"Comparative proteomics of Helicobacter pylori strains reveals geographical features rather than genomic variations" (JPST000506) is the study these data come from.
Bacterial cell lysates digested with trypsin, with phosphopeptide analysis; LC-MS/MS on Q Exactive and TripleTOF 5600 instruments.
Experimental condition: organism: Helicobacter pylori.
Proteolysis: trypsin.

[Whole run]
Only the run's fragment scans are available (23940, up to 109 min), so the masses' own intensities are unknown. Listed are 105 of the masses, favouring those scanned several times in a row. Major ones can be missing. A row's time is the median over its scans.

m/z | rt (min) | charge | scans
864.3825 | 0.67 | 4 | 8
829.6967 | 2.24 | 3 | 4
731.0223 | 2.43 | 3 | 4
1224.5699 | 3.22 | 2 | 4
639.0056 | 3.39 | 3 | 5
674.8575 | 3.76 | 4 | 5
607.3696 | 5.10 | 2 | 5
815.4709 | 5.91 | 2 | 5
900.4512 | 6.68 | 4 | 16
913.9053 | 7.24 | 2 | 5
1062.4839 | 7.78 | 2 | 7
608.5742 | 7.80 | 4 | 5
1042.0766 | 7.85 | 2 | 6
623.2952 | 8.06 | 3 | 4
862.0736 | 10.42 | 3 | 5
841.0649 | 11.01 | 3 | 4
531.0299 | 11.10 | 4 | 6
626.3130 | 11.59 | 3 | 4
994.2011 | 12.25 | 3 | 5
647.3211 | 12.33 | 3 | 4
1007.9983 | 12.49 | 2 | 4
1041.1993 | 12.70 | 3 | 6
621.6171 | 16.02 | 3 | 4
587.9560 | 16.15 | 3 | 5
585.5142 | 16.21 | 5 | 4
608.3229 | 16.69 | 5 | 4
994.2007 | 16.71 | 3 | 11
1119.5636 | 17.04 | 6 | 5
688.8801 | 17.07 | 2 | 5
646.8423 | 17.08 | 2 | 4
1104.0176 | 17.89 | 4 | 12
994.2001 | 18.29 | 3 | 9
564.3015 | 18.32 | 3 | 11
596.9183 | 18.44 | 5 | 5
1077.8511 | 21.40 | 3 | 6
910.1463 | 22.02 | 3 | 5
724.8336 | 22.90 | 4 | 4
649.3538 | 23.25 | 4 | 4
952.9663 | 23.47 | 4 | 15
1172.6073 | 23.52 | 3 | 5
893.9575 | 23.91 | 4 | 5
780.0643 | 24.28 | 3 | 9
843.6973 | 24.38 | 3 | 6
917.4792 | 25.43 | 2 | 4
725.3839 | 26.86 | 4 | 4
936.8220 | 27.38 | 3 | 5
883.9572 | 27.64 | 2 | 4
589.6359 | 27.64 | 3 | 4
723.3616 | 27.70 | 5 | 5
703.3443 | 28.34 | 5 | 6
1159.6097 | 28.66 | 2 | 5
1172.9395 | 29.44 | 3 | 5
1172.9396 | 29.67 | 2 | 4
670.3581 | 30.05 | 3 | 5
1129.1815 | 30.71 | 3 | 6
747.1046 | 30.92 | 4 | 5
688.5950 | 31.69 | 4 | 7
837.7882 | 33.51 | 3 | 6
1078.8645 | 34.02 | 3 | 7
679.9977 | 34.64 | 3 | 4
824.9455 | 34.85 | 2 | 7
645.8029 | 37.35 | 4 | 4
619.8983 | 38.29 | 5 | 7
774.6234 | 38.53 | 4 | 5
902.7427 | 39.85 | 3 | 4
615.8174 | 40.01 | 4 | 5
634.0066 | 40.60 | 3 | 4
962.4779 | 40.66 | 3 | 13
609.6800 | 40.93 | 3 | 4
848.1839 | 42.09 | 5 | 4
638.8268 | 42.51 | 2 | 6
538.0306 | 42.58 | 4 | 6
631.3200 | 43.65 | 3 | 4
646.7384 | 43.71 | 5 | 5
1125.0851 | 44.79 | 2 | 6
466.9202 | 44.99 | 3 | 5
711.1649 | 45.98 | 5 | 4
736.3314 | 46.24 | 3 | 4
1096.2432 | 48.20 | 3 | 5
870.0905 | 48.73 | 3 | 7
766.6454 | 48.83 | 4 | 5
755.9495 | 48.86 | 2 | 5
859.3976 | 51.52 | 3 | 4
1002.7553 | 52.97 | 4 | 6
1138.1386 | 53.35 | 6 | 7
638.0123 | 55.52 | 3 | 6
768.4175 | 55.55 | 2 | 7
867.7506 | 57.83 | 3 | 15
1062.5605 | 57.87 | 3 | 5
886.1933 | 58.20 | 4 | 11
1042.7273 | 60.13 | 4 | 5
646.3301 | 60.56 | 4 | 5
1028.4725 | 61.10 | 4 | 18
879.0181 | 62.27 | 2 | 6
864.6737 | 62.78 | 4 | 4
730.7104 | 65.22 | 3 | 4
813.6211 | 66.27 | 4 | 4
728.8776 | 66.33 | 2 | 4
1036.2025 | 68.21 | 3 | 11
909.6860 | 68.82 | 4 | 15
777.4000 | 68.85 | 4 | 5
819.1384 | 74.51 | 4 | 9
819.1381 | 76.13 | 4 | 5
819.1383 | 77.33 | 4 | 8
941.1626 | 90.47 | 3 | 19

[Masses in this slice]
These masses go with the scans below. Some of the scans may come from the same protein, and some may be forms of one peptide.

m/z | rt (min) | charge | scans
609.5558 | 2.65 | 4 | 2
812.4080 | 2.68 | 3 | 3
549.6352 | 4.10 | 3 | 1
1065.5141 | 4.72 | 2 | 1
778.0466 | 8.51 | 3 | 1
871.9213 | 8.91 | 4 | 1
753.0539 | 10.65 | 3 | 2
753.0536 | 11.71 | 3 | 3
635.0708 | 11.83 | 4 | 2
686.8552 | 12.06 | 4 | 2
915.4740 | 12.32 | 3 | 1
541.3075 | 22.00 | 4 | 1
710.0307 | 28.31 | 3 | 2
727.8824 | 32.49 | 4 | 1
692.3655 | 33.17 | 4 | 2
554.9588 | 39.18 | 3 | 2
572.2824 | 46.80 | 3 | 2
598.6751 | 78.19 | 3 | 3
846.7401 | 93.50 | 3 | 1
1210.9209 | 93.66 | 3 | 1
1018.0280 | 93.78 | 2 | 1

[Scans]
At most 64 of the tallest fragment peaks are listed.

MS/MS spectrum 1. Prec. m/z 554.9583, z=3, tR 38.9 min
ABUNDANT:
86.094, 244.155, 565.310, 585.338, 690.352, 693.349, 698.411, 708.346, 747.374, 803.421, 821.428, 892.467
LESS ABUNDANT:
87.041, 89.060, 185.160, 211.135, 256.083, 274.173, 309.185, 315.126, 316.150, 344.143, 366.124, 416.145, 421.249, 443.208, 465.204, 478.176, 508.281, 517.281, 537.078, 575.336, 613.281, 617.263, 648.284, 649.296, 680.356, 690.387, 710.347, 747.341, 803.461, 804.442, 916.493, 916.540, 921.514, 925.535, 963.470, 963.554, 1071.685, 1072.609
What each peak is: 86.09 -> imm(L/I) | 315.13 -> b3 | 575.34 -> y5 | 747.37 -> b7 | 803.46 -> y7 | 916.54 -> y8 | 1072.61 -> y10
ID: NEAYIGVLIDDLVTK [0.90]

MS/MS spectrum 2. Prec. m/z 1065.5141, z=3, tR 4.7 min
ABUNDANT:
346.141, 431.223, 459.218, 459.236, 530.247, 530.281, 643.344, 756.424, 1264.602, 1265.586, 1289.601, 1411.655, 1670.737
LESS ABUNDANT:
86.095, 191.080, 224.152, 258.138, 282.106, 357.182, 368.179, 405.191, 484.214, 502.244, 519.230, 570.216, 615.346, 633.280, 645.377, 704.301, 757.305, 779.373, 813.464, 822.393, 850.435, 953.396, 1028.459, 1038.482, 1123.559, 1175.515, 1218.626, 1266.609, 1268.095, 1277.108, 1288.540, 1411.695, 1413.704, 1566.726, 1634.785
What each peak is: 86.10 -> imm(L/I) | 191.08 -> b2-H2O | 405.19 -> y3 | 459.24 -> b4 | 530.28 -> b5 | 643.34 -> b6 | 813.46 -> b8 | 850.44 -> y7 | 1038.48 -> y19-NH3²⁺ | 1264.60 -> y11 | 1268.10 -> y24-NH3²⁺ | 1411.66 -> y12 | 1411.70 -> b14 | 1566.73 -> b16-NH3
ID: (-17.03)-QPHLAILGMGTDGHTASLFPETSAFLNEEK [0.90]

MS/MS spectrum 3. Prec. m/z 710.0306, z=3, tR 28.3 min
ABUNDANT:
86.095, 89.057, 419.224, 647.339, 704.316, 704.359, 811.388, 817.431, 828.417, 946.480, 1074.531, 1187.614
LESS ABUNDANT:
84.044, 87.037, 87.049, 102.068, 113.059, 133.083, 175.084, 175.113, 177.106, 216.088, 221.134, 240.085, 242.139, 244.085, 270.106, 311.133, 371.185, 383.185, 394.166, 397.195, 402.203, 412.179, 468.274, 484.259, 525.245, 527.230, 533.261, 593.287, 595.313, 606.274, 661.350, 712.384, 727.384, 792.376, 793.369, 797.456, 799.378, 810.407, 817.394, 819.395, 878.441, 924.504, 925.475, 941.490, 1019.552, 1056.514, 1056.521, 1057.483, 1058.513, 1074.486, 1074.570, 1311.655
What each peak is: 84.04 -> imm(E-H2O) | 86.10 -> imm(L/I) | 311.13 -> b3-NH3 | 412.18 -> b4-NH3 | 595.31 -> b6-H2O | 647.34 -> y5 | 704.36 -> y6 | 727.38 -> b7 | 810.41 -> b8-H2O | 811.39 -> b8-NH3 | 817.43 -> y7 | 828.42 -> b8 | 941.49 -> b9 | 946.48 -> y8 | 1056.52 -> y9-H2O | 1074.53 -> y9 | 1187.61 -> y10
ID: QAQTLANTLIQELGNNPFR [0.90]

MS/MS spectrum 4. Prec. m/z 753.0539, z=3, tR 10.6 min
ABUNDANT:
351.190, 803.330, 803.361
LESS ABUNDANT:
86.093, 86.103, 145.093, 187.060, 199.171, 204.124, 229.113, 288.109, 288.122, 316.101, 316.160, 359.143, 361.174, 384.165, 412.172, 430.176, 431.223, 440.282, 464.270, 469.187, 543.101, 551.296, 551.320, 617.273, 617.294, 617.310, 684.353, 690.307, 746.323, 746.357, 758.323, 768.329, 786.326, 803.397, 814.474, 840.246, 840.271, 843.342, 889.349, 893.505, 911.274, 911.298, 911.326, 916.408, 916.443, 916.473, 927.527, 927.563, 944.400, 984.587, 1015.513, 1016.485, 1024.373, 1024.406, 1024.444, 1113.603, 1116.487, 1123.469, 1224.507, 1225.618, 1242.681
What each peak is: 440.28 -> int. ILNV | 617.29 -> y6 | 786.33 -> y8-NH3 | 803.36 -> y8 | 814.47 -> b7 | 916.44 -> y9 | 927.56 -> b8 | 984.59 -> b9 | 1015.51 -> y10 | 1242.68 -> b11
ID: IILNVNFIGEEVLGEGEANAR [0.40]

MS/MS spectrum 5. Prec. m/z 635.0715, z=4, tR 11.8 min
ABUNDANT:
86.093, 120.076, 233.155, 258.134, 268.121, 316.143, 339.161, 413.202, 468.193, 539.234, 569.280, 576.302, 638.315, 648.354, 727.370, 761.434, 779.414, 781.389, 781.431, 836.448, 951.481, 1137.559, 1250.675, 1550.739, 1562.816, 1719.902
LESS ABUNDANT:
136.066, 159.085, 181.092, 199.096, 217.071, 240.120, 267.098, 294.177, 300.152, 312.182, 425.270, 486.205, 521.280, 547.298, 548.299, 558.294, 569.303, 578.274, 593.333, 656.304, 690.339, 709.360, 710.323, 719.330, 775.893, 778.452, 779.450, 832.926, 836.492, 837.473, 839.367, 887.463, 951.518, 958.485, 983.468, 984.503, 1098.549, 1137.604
What each peak is: 86.09 -> imm(L/I) | 339.16 -> b3-H2O | 539.23 -> b5-H2O | 547.30 -> y5 | 638.32 -> b6-H2O | 648.35 -> y6 | 709.36 -> b7-H2O | 710.32 -> y13-H2O²⁺ | 719.33 -> y13²⁺ | 727.37 -> b7 | 761.43 -> y7 | 775.89 -> y14²⁺ | 1098.55 -> y10 | 1550.74 -> y14
ID: E(+57.02)VAEAVAFLLSDHSSYITGETLK [0.25]; alternatively EVAE(+57.02)AVAFLLSDHSSYITGETLK [0.05]; alternatively (+57.02)-EVAEAVAFLLSDHSSYITGETLK [0.05]

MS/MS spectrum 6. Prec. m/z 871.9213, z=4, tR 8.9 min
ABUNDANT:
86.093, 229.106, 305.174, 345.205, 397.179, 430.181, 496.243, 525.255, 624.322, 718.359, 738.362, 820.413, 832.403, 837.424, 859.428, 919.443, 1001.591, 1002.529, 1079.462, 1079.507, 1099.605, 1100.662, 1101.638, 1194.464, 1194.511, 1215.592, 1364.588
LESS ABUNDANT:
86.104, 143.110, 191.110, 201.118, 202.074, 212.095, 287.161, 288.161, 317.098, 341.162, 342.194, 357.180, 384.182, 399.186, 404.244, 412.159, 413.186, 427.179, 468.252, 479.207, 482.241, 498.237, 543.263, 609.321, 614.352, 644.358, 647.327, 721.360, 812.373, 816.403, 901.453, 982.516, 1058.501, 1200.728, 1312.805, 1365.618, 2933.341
What each peak is: 201.12 -> a2 | 305.17 -> y3 | 342.19 -> b3 | 397.18 -> int. PNAN | 404.24 -> y4 | 496.24 -> int. PNANV | 624.32 -> b6 | 647.33 -> y6 | 718.36 -> y7 | 738.36 -> b7 | 820.41 -> b8-NH3 | 832.40 -> y8 | 1079.46 -> y10 | 1364.59 -> y13
ID: IDLPNANVLEVKQDIEDTIGIDC(+57.02)SNANEVSAK [0.90]

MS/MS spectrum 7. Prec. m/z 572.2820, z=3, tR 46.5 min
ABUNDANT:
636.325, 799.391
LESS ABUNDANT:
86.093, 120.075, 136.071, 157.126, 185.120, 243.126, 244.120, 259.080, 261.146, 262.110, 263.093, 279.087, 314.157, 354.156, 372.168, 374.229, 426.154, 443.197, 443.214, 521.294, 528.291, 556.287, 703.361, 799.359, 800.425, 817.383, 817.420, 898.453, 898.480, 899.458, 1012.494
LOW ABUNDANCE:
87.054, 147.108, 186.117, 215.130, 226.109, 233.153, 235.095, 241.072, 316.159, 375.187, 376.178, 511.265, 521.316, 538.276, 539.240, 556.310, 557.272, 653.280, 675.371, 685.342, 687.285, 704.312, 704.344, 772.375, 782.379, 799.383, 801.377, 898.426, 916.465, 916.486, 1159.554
What each peak is: 86.09 -> imm(L/I) | 87.05 -> imm(N) | 443.21 -> b4 | 521.32 -> y4 | 538.28 -> b5-H2O | 556.29 -> b5 | 636.33 -> y5 | 675.37 -> a6 | 703.36 -> b6 | 782.38 -> y6-NH3 | 799.39 -> y6 | 817.42 -> b7 | 898.48 -> y7 | 899.46 -> b8-NH3 | 916.49 -> b8 | 1012.49 -> y8
ID: ALEELFNVYDFLNK [0.99]

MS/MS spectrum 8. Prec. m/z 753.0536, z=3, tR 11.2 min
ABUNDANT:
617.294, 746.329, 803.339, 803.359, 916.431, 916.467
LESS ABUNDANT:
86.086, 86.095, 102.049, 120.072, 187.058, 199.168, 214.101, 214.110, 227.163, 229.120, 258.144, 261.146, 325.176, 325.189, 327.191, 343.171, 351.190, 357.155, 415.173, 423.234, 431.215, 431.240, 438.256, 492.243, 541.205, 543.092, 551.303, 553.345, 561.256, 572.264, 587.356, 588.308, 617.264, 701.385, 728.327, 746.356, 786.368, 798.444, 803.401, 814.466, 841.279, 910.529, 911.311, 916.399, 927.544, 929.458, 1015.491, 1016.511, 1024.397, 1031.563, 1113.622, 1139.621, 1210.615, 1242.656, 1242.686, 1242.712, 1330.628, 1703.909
What each peak is: 86.10 -> imm(L/I) | 343.17 -> y3-NH3 | 431.24 -> y4 | 617.29 -> y6 | 728.33 -> y7-H2O | 746.36 -> y7 | 803.36 -> y8 | 910.53 -> b8-NH3 | 916.43 -> y9 | 1113.62 -> b10 | 1242.69 -> b11 | 1330.63 -> y13
ID: IILNVNFIGEEVLGEGEANAR [0.40]

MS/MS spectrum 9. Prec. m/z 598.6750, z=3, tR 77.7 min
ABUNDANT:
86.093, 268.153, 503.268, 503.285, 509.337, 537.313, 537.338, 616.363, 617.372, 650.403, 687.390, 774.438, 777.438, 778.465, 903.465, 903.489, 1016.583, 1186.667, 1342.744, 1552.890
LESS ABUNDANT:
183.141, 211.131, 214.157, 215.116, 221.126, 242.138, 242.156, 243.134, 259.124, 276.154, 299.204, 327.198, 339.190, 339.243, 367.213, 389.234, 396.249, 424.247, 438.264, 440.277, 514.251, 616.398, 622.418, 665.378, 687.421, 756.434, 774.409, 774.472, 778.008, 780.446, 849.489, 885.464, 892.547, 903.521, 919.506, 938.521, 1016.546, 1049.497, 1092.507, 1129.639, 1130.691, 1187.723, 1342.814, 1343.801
What each peak is: 86.09 -> imm(L/I) | 214.16 -> a3 | 327.20 -> int. IGVG | 503.29 -> y4 | 537.34 -> int. PIGVGL | 616.36 -> y5 | 687.42 -> y6 | 756.43 -> y7-H2O | 774.44 -> y7 | 778.47 -> b9 | 885.46 -> y8-H2O | 903.49 -> y8 | 1016.58 -> y9 | 1129.64 -> y10 | 1186.67 -> y11 | 1342.74 -> y13 | 1552.89 -> y15
ID: GAIPIGVGLIESAINLTR [0.99]

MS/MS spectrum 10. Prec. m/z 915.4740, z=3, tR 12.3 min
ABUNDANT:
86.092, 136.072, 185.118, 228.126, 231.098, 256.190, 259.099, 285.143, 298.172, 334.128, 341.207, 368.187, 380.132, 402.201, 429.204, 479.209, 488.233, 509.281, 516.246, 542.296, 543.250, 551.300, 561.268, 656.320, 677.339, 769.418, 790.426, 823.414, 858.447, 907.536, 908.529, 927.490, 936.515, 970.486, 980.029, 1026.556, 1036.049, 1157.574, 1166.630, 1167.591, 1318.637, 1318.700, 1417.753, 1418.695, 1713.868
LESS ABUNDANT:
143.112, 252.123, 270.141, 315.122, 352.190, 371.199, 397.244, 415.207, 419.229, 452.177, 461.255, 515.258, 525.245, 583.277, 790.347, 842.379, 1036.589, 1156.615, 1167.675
What each peak is: 543.25 -> b5-H2O | 561.27 -> b5 | 677.34 -> y6 | 769.42 -> b7-H2O | 790.43 -> y7 | 927.49 -> y8 | 1026.56 -> y9 | 1036.05 -> y19²⁺ | 1318.64 -> y11 | 1417.75 -> y12
ID: EFGLNLIATAPTVVYEVHLTDNSIK [0.90]

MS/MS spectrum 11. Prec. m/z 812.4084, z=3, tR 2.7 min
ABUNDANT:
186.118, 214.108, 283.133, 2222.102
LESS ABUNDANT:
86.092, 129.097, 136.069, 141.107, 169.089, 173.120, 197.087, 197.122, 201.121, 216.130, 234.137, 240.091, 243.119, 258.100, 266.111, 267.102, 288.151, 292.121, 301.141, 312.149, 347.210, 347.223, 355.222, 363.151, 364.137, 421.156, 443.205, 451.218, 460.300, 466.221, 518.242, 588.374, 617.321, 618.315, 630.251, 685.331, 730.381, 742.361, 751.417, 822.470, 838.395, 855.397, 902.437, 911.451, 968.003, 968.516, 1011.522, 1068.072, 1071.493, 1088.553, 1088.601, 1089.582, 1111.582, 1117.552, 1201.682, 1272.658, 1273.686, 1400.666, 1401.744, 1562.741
What each peak is: 216.13 -> y2-H2O | 347.22 -> y3 | 588.37 -> y5 | 822.47 -> y7 | 902.44 -> y15-H2O²⁺ | 911.45 -> y15²⁺ | 968.00 -> y16²⁺ | 1011.52 -> y17²⁺ | 1068.07 -> y18²⁺ | 1088.55 -> y9 | 1111.58 -> y19²⁺ | 1401.74 -> y12 | 2222.10 -> y19
ID: NVSLSIEQYEAIHEAYQILSK [0.99]

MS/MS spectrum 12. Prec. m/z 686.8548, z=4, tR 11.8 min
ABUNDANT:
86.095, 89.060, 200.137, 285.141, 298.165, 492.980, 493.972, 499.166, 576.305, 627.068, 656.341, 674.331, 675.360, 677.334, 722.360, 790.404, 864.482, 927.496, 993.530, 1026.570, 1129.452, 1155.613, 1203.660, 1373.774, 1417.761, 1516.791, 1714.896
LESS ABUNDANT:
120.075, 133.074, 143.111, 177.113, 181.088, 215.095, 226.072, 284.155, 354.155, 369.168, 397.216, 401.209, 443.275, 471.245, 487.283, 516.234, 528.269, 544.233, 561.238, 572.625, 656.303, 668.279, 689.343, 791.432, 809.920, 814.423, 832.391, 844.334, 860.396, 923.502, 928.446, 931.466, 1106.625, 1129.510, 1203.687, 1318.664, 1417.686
The same neutral mass as scan 10, in a different charge state and at about the same time. Shared peaks include scan 10's y6, y8, y9 and y11.
What each peak is: 86.10 -> imm(L/I) | 544.23 -> b5-NH3 | 576.31 -> y5 | 656.34 -> b6-H2O | 677.33 -> y6 | 927.50 -> y8 | 1026.57 -> y9 | 1155.61 -> y10 | 1318.66 -> y11 | 1516.79 -> y13 | 1714.90 -> y15
ID: EFGLNLIATAPTVVYEVHLTDNSIK [0.90]

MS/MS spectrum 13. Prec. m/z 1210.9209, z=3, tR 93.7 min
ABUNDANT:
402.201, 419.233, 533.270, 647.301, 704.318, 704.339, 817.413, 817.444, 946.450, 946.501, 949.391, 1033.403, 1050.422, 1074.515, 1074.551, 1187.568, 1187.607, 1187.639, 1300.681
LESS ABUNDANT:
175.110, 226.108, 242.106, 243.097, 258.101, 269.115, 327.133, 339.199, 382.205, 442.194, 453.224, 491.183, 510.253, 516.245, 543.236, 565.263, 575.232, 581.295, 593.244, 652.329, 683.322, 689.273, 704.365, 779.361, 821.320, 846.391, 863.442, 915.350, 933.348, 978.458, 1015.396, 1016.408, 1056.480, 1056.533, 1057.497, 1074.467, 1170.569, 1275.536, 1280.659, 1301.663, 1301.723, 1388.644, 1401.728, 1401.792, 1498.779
Relative to scan 3, the neutral mass is about 1502.67 Da heavier. Recurring here: scan 3's y7, y9 and y10.
What each peak is: 242.11 -> b3-H2O | 339.20 -> int. PQL | 402.20 -> y3-NH3 | 419.23 -> y3 | 491.18 -> int. DFNN | 516.25 -> y4-NH3 | 533.27 -> y4 | 575.23 -> b6-H2O | 593.24 -> b6 | 689.27 -> b7-H2O | 704.34 -> y6 | 817.41 -> y7 | 821.32 -> b8 | 946.45 -> y8 | 949.39 -> b9 | 1033.40 -> b10-NH3 | 1050.42 -> b10 | 1057.50 -> y9-NH3 | 1074.52 -> y9 | 1170.57 -> y10-NH3 | 1187.61 -> y10 | 1275.54 -> b12 | 1300.68 -> y11 | 1388.64 -> b13 | 1401.73 -> y12
ID: TSAADFNNQTPQLDQAQTLANTLIQELGNNPFR [0.75]; alternatively TSAADFNNQTPQINQAQTLANTLIQELGNNPFR selected as M+1 [0.15]

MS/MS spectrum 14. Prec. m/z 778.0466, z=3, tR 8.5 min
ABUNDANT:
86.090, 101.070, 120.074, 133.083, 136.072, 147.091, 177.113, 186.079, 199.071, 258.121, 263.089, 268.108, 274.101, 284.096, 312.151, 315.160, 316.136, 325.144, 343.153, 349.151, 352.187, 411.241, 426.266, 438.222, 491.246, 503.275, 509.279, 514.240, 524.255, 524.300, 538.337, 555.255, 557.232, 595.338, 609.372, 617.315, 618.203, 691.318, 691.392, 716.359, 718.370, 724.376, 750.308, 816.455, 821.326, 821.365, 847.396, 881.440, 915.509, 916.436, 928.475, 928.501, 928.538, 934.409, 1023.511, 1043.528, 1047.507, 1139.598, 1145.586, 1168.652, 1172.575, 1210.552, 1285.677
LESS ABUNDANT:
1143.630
What each peak is: 524.26 -> b10²⁺ | 538.34 -> y4 | 609.37 -> y5 | 750.31 -> b7 | 821.37 -> b8 | 916.44 -> b9-H2O | 928.50 -> y8 | 1043.53 -> y9 | 1047.51 -> b10 | 1172.58 -> y10 | 1285.68 -> y11
ID: ENPNHSAAILLEDGFDALLHR [0.90]

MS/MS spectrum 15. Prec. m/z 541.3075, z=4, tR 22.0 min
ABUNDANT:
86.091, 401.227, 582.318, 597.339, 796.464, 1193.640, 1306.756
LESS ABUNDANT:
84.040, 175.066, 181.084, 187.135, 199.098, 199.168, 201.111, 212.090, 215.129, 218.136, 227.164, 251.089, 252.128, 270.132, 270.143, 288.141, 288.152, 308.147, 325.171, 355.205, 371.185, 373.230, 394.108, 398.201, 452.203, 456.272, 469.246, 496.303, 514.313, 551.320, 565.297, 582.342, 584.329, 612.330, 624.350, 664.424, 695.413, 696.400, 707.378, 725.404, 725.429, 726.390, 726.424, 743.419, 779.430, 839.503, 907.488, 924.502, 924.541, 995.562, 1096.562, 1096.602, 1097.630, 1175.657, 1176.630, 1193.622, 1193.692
What each peak is: 270.14 -> b3-H2O | 288.15 -> b3 | 355.21 -> y3 | 398.20 -> int. PTAQ | 469.25 -> y4 | 496.30 -> b5-H2O | 514.31 -> b5 | 565.30 -> y5-NH3 | 582.34 -> y5 | 597.34 -> y11²⁺ | 612.33 -> int. PTAQTL | 695.41 -> y6 | 725.43 -> b7-H2O | 726.39 -> b7-NH3 | 743.42 -> b7 | 779.43 -> y7-NH3 | 796.46 -> y7 | 839.50 -> b8-NH3 | 907.49 -> y8-NH3 | 924.54 -> y8 | 995.56 -> y9 | 1096.60 -> y10 | 1175.66 -> y11-H2O | 1176.63 -> y11-NH3 | 1193.64 -> y11 | 1306.76 -> y12
ID: SSLILQTLLPTAQTLLNHAK [0.99]

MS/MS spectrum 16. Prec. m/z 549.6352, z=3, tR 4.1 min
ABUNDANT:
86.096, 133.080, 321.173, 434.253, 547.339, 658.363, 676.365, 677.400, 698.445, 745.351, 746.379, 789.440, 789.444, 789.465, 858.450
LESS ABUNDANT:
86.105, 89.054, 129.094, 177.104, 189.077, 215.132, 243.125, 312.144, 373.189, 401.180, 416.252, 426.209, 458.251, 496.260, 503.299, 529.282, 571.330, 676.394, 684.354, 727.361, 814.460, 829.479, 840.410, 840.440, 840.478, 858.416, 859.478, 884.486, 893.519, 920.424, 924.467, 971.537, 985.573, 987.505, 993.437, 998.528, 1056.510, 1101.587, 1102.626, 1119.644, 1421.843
What each peak is: 86.10 -> imm(L/I) | 321.17 -> y3 | 373.19 -> b7²⁺ | 416.25 -> y4-H2O | 434.25 -> y4 | 547.34 -> y5 | 658.36 -> y6-H2O | 676.39 -> y6 | 727.36 -> b7-H2O | 789.47 -> y7 | 840.44 -> b8-H2O | 858.45 -> b8 | 971.54 -> b9 | 985.57 -> y9-H2O | 1101.59 -> y10-NH3
ID: DTAIKDTIIEILSSK [0.90]

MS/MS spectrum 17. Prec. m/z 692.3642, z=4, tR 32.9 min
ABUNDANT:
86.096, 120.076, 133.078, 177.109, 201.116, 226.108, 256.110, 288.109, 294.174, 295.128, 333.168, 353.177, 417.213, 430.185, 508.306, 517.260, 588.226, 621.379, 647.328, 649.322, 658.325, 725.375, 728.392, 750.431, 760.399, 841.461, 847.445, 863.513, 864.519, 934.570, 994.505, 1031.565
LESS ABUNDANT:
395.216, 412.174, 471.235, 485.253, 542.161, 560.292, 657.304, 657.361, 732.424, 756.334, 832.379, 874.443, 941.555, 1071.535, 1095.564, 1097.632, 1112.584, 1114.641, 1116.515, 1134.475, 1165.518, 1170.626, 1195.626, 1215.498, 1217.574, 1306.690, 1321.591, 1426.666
What each peak is: 86.10 -> imm(L/I) | 333.17 -> y3 | 508.31 -> b5 | 560.29 -> y6 | 647.33 -> y7 | 732.42 -> b7-H2O | 750.43 -> b7 | 847.45 -> y9 | 863.51 -> b8 | 994.51 -> y10 | 1031.57 -> b10-NH3 | 1095.56 -> y11
ID: SPPLLLEIANPSQTPITFSLSGGIADK [0.90]

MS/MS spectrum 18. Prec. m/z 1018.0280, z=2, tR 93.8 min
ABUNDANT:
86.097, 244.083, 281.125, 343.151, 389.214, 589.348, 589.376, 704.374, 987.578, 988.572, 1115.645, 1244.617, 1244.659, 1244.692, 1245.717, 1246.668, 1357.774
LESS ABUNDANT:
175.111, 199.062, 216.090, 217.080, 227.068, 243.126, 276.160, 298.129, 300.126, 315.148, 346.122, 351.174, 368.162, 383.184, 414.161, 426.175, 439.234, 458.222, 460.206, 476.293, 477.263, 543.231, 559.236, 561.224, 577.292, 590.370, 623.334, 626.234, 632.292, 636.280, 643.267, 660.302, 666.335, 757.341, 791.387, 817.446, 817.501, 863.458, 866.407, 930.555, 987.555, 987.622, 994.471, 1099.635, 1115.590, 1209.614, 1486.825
What each peak is: 86.10 -> imm(L/I) | 227.07 -> b2-NH3 | 589.38 -> y5 | 660.30 -> b6-H2O | 791.39 -> b7 | 930.56 -> y8 | 987.58 -> y9 | 1115.65 -> y10 | 1244.69 -> y11 | 1357.77 -> y12 | 1486.83 -> y13-H2O
ID: NEVTSFIEQGLLDLSITR [0.90]

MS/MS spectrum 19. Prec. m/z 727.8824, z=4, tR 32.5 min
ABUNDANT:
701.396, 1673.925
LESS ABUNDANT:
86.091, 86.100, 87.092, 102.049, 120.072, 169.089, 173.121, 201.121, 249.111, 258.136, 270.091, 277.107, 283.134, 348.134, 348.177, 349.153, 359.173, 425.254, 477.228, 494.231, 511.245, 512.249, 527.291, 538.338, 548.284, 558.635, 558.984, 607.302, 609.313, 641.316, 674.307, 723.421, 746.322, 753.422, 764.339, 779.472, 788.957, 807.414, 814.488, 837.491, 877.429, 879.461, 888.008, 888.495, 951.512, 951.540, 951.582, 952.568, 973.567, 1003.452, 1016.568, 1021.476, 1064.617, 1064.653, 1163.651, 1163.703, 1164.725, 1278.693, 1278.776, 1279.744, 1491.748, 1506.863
What each peak is: 201.12 -> b2 | 425.25 -> y3 | 477.23 -> b4 | 511.25 -> int. PANLD | 527.29 -> int. LHLY | 538.34 -> y4 | 701.40 -> y5 | 746.32 -> b7-H2O | 753.42 -> y12²⁺ | 764.34 -> b7 | 788.96 -> y13²⁺ | 814.49 -> y6 | 837.49 -> y14²⁺ | 877.43 -> b8 | 888.01 -> y15²⁺ | 951.54 -> y7 | 1003.45 -> b10-H2O | 1016.57 -> y18²⁺ | 1021.48 -> b10 | 1064.62 -> y19-NH3²⁺ | 1064.65 -> y8 | 1163.70 -> y9 | 1673.93 -> y14
ID: SLFEASEISGITPANLDVLHLYIHLR [0.99]

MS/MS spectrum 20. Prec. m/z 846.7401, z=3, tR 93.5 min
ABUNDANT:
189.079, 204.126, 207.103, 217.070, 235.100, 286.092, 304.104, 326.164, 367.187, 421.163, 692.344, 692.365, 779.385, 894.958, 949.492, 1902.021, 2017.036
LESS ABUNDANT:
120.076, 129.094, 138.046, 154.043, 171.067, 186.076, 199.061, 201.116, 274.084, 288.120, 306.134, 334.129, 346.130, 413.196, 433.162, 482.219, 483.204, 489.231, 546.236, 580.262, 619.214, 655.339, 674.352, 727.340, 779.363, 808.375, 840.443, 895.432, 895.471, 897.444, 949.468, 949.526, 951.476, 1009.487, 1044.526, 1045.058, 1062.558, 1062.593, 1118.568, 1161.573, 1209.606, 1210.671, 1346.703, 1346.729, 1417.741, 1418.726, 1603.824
What each peak is: 482.22 -> y4 | 674.35 -> y6-H2O | 692.37 -> y6 | 779.39 -> y7 | 949.49 -> y9 | 949.53 -> y18-H2O²⁺ | 1062.59 -> y10 | 1346.70 -> y12 | 1417.74 -> y13
ID: SDSFADIGQSIAHFLGLSPLDYGK [0.90]

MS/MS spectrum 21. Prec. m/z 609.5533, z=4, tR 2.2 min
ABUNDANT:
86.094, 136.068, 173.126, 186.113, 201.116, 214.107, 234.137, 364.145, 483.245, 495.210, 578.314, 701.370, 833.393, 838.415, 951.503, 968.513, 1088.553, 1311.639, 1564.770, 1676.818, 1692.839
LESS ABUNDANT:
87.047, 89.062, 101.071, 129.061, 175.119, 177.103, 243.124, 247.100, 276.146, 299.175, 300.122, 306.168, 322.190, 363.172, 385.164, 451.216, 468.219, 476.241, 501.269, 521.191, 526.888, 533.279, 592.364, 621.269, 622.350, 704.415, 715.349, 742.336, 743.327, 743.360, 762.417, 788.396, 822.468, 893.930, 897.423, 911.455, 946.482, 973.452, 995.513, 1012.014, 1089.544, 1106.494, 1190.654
Same neutral mass as scan 11, at another charge and at about the same time. The peaks in common include that scan's y7, y9 and y15²⁺.
What each peak is: 86.09 -> imm(L/I) | 101.07 -> imm(Q) | 364.15 -> int. YEA | 483.25 -> b5-H2O | 501.27 -> b5 | 701.37 -> y12²⁺ | 822.47 -> y7 | 838.42 -> y14-NH3²⁺ | 911.46 -> y15²⁺ | 951.50 -> y8 | 1088.55 -> y9 | 1564.77 -> y13 | 1692.84 -> y14
ID: NVSLSIEQYEAIHEAYQILSK [0.90]

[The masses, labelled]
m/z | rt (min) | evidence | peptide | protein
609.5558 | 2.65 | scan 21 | NVSLSIEQYEAIHEAYQILSK | a variant or close relative of hopQ
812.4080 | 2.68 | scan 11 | NVSLSIEQYEAIHEAYQILSK | a variant or close relative of hopQ
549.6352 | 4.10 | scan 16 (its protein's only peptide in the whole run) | DTAIKDTIIEILSSK | fliL (rests on one peptide)
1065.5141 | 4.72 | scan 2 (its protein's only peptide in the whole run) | (-17.03)-QPHLAILGMGTDGHTASLFPETSAFLNEEK | pgl (rests on one peptide)
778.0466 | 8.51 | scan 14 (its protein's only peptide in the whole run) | ENPNHSAAILLEDGFDALLHR | HP_0190 (rests on one peptide)
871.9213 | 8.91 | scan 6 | IDLPNANVLEVKQDIEDTIGIDC(+57.02)SNANEVSAK | a variant or close relative of lepA
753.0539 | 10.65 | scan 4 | IILNVNFIGEEVLGEGEANAR (only a guess) | -
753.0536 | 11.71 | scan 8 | IILNVNFIGEEVLGEGEANAR (only a guess) | -
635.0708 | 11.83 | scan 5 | E(+57.02)VAEAVAFLLSDHSSYITGETLK (only a guess) | fabG, if the peptide is right
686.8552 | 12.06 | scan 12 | EFGLNLIATAPTVVYEVHLTDNSIK | lepA
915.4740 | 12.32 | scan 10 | EFGLNLIATAPTVVYEVHLTDNSIK | lepA
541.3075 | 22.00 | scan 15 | SSLILQTLLPTAQTLLNHAK | uvrA
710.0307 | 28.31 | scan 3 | QAQTLANTLIQELGNNPFR | hopQ
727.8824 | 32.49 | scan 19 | SLFEASEISGITPANLDVLHLYIHLR | mnmG
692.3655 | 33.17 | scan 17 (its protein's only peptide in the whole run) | SPPLLLEIANPSQTPITFSLSGGIADK | Flagellar hook protein FlgE (A0A7K1P1K2) (rests on one peptide)
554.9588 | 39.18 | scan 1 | NEAYIGVLIDDLVTK | mnmG
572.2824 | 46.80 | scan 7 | ALEELFNVYDFLNK | metG
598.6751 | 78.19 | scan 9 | GAIPIGVGLIESAINLTR | Purine-nucleoside phosphorylase (A0A7K1NZK8)
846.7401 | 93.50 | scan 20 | SDSFADIGQSIAHFLGLSPLDYGK | a variant or close relative of deoB
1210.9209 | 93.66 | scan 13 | TSAADFNNQTPQLDQAQTLANTLIQELGNNPFR (uncertain) | hopQ (or a close relative), if the peptide is right
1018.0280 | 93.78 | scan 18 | NEVTSFIEQGLLDLSITR | metG

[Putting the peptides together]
- Scans 1 and 19: 2 peptides of tRNA uridine 5-carboxymethylaminomethyl modification enzyme MnmG (mnmG, A0A7K1NYV0). These scans cover residues 403-417 and 593-618 of its 621 residues.
- Scans 3, 11 and 21: 2 peptides of HopQ (hopQ, Q3KRX2) or of its close relatives. Scan 13 may belong here too.
- Scans 6, 10 and 12: 2 peptides of Elongation factor 4 (lepA, O25122) or of its close relatives.
- Scans 7 and 18: 2 peptides of Methionine--tRNA ligase (metG, P56127). These scans cover residues 191-208 and 411-424 of its 650 residues.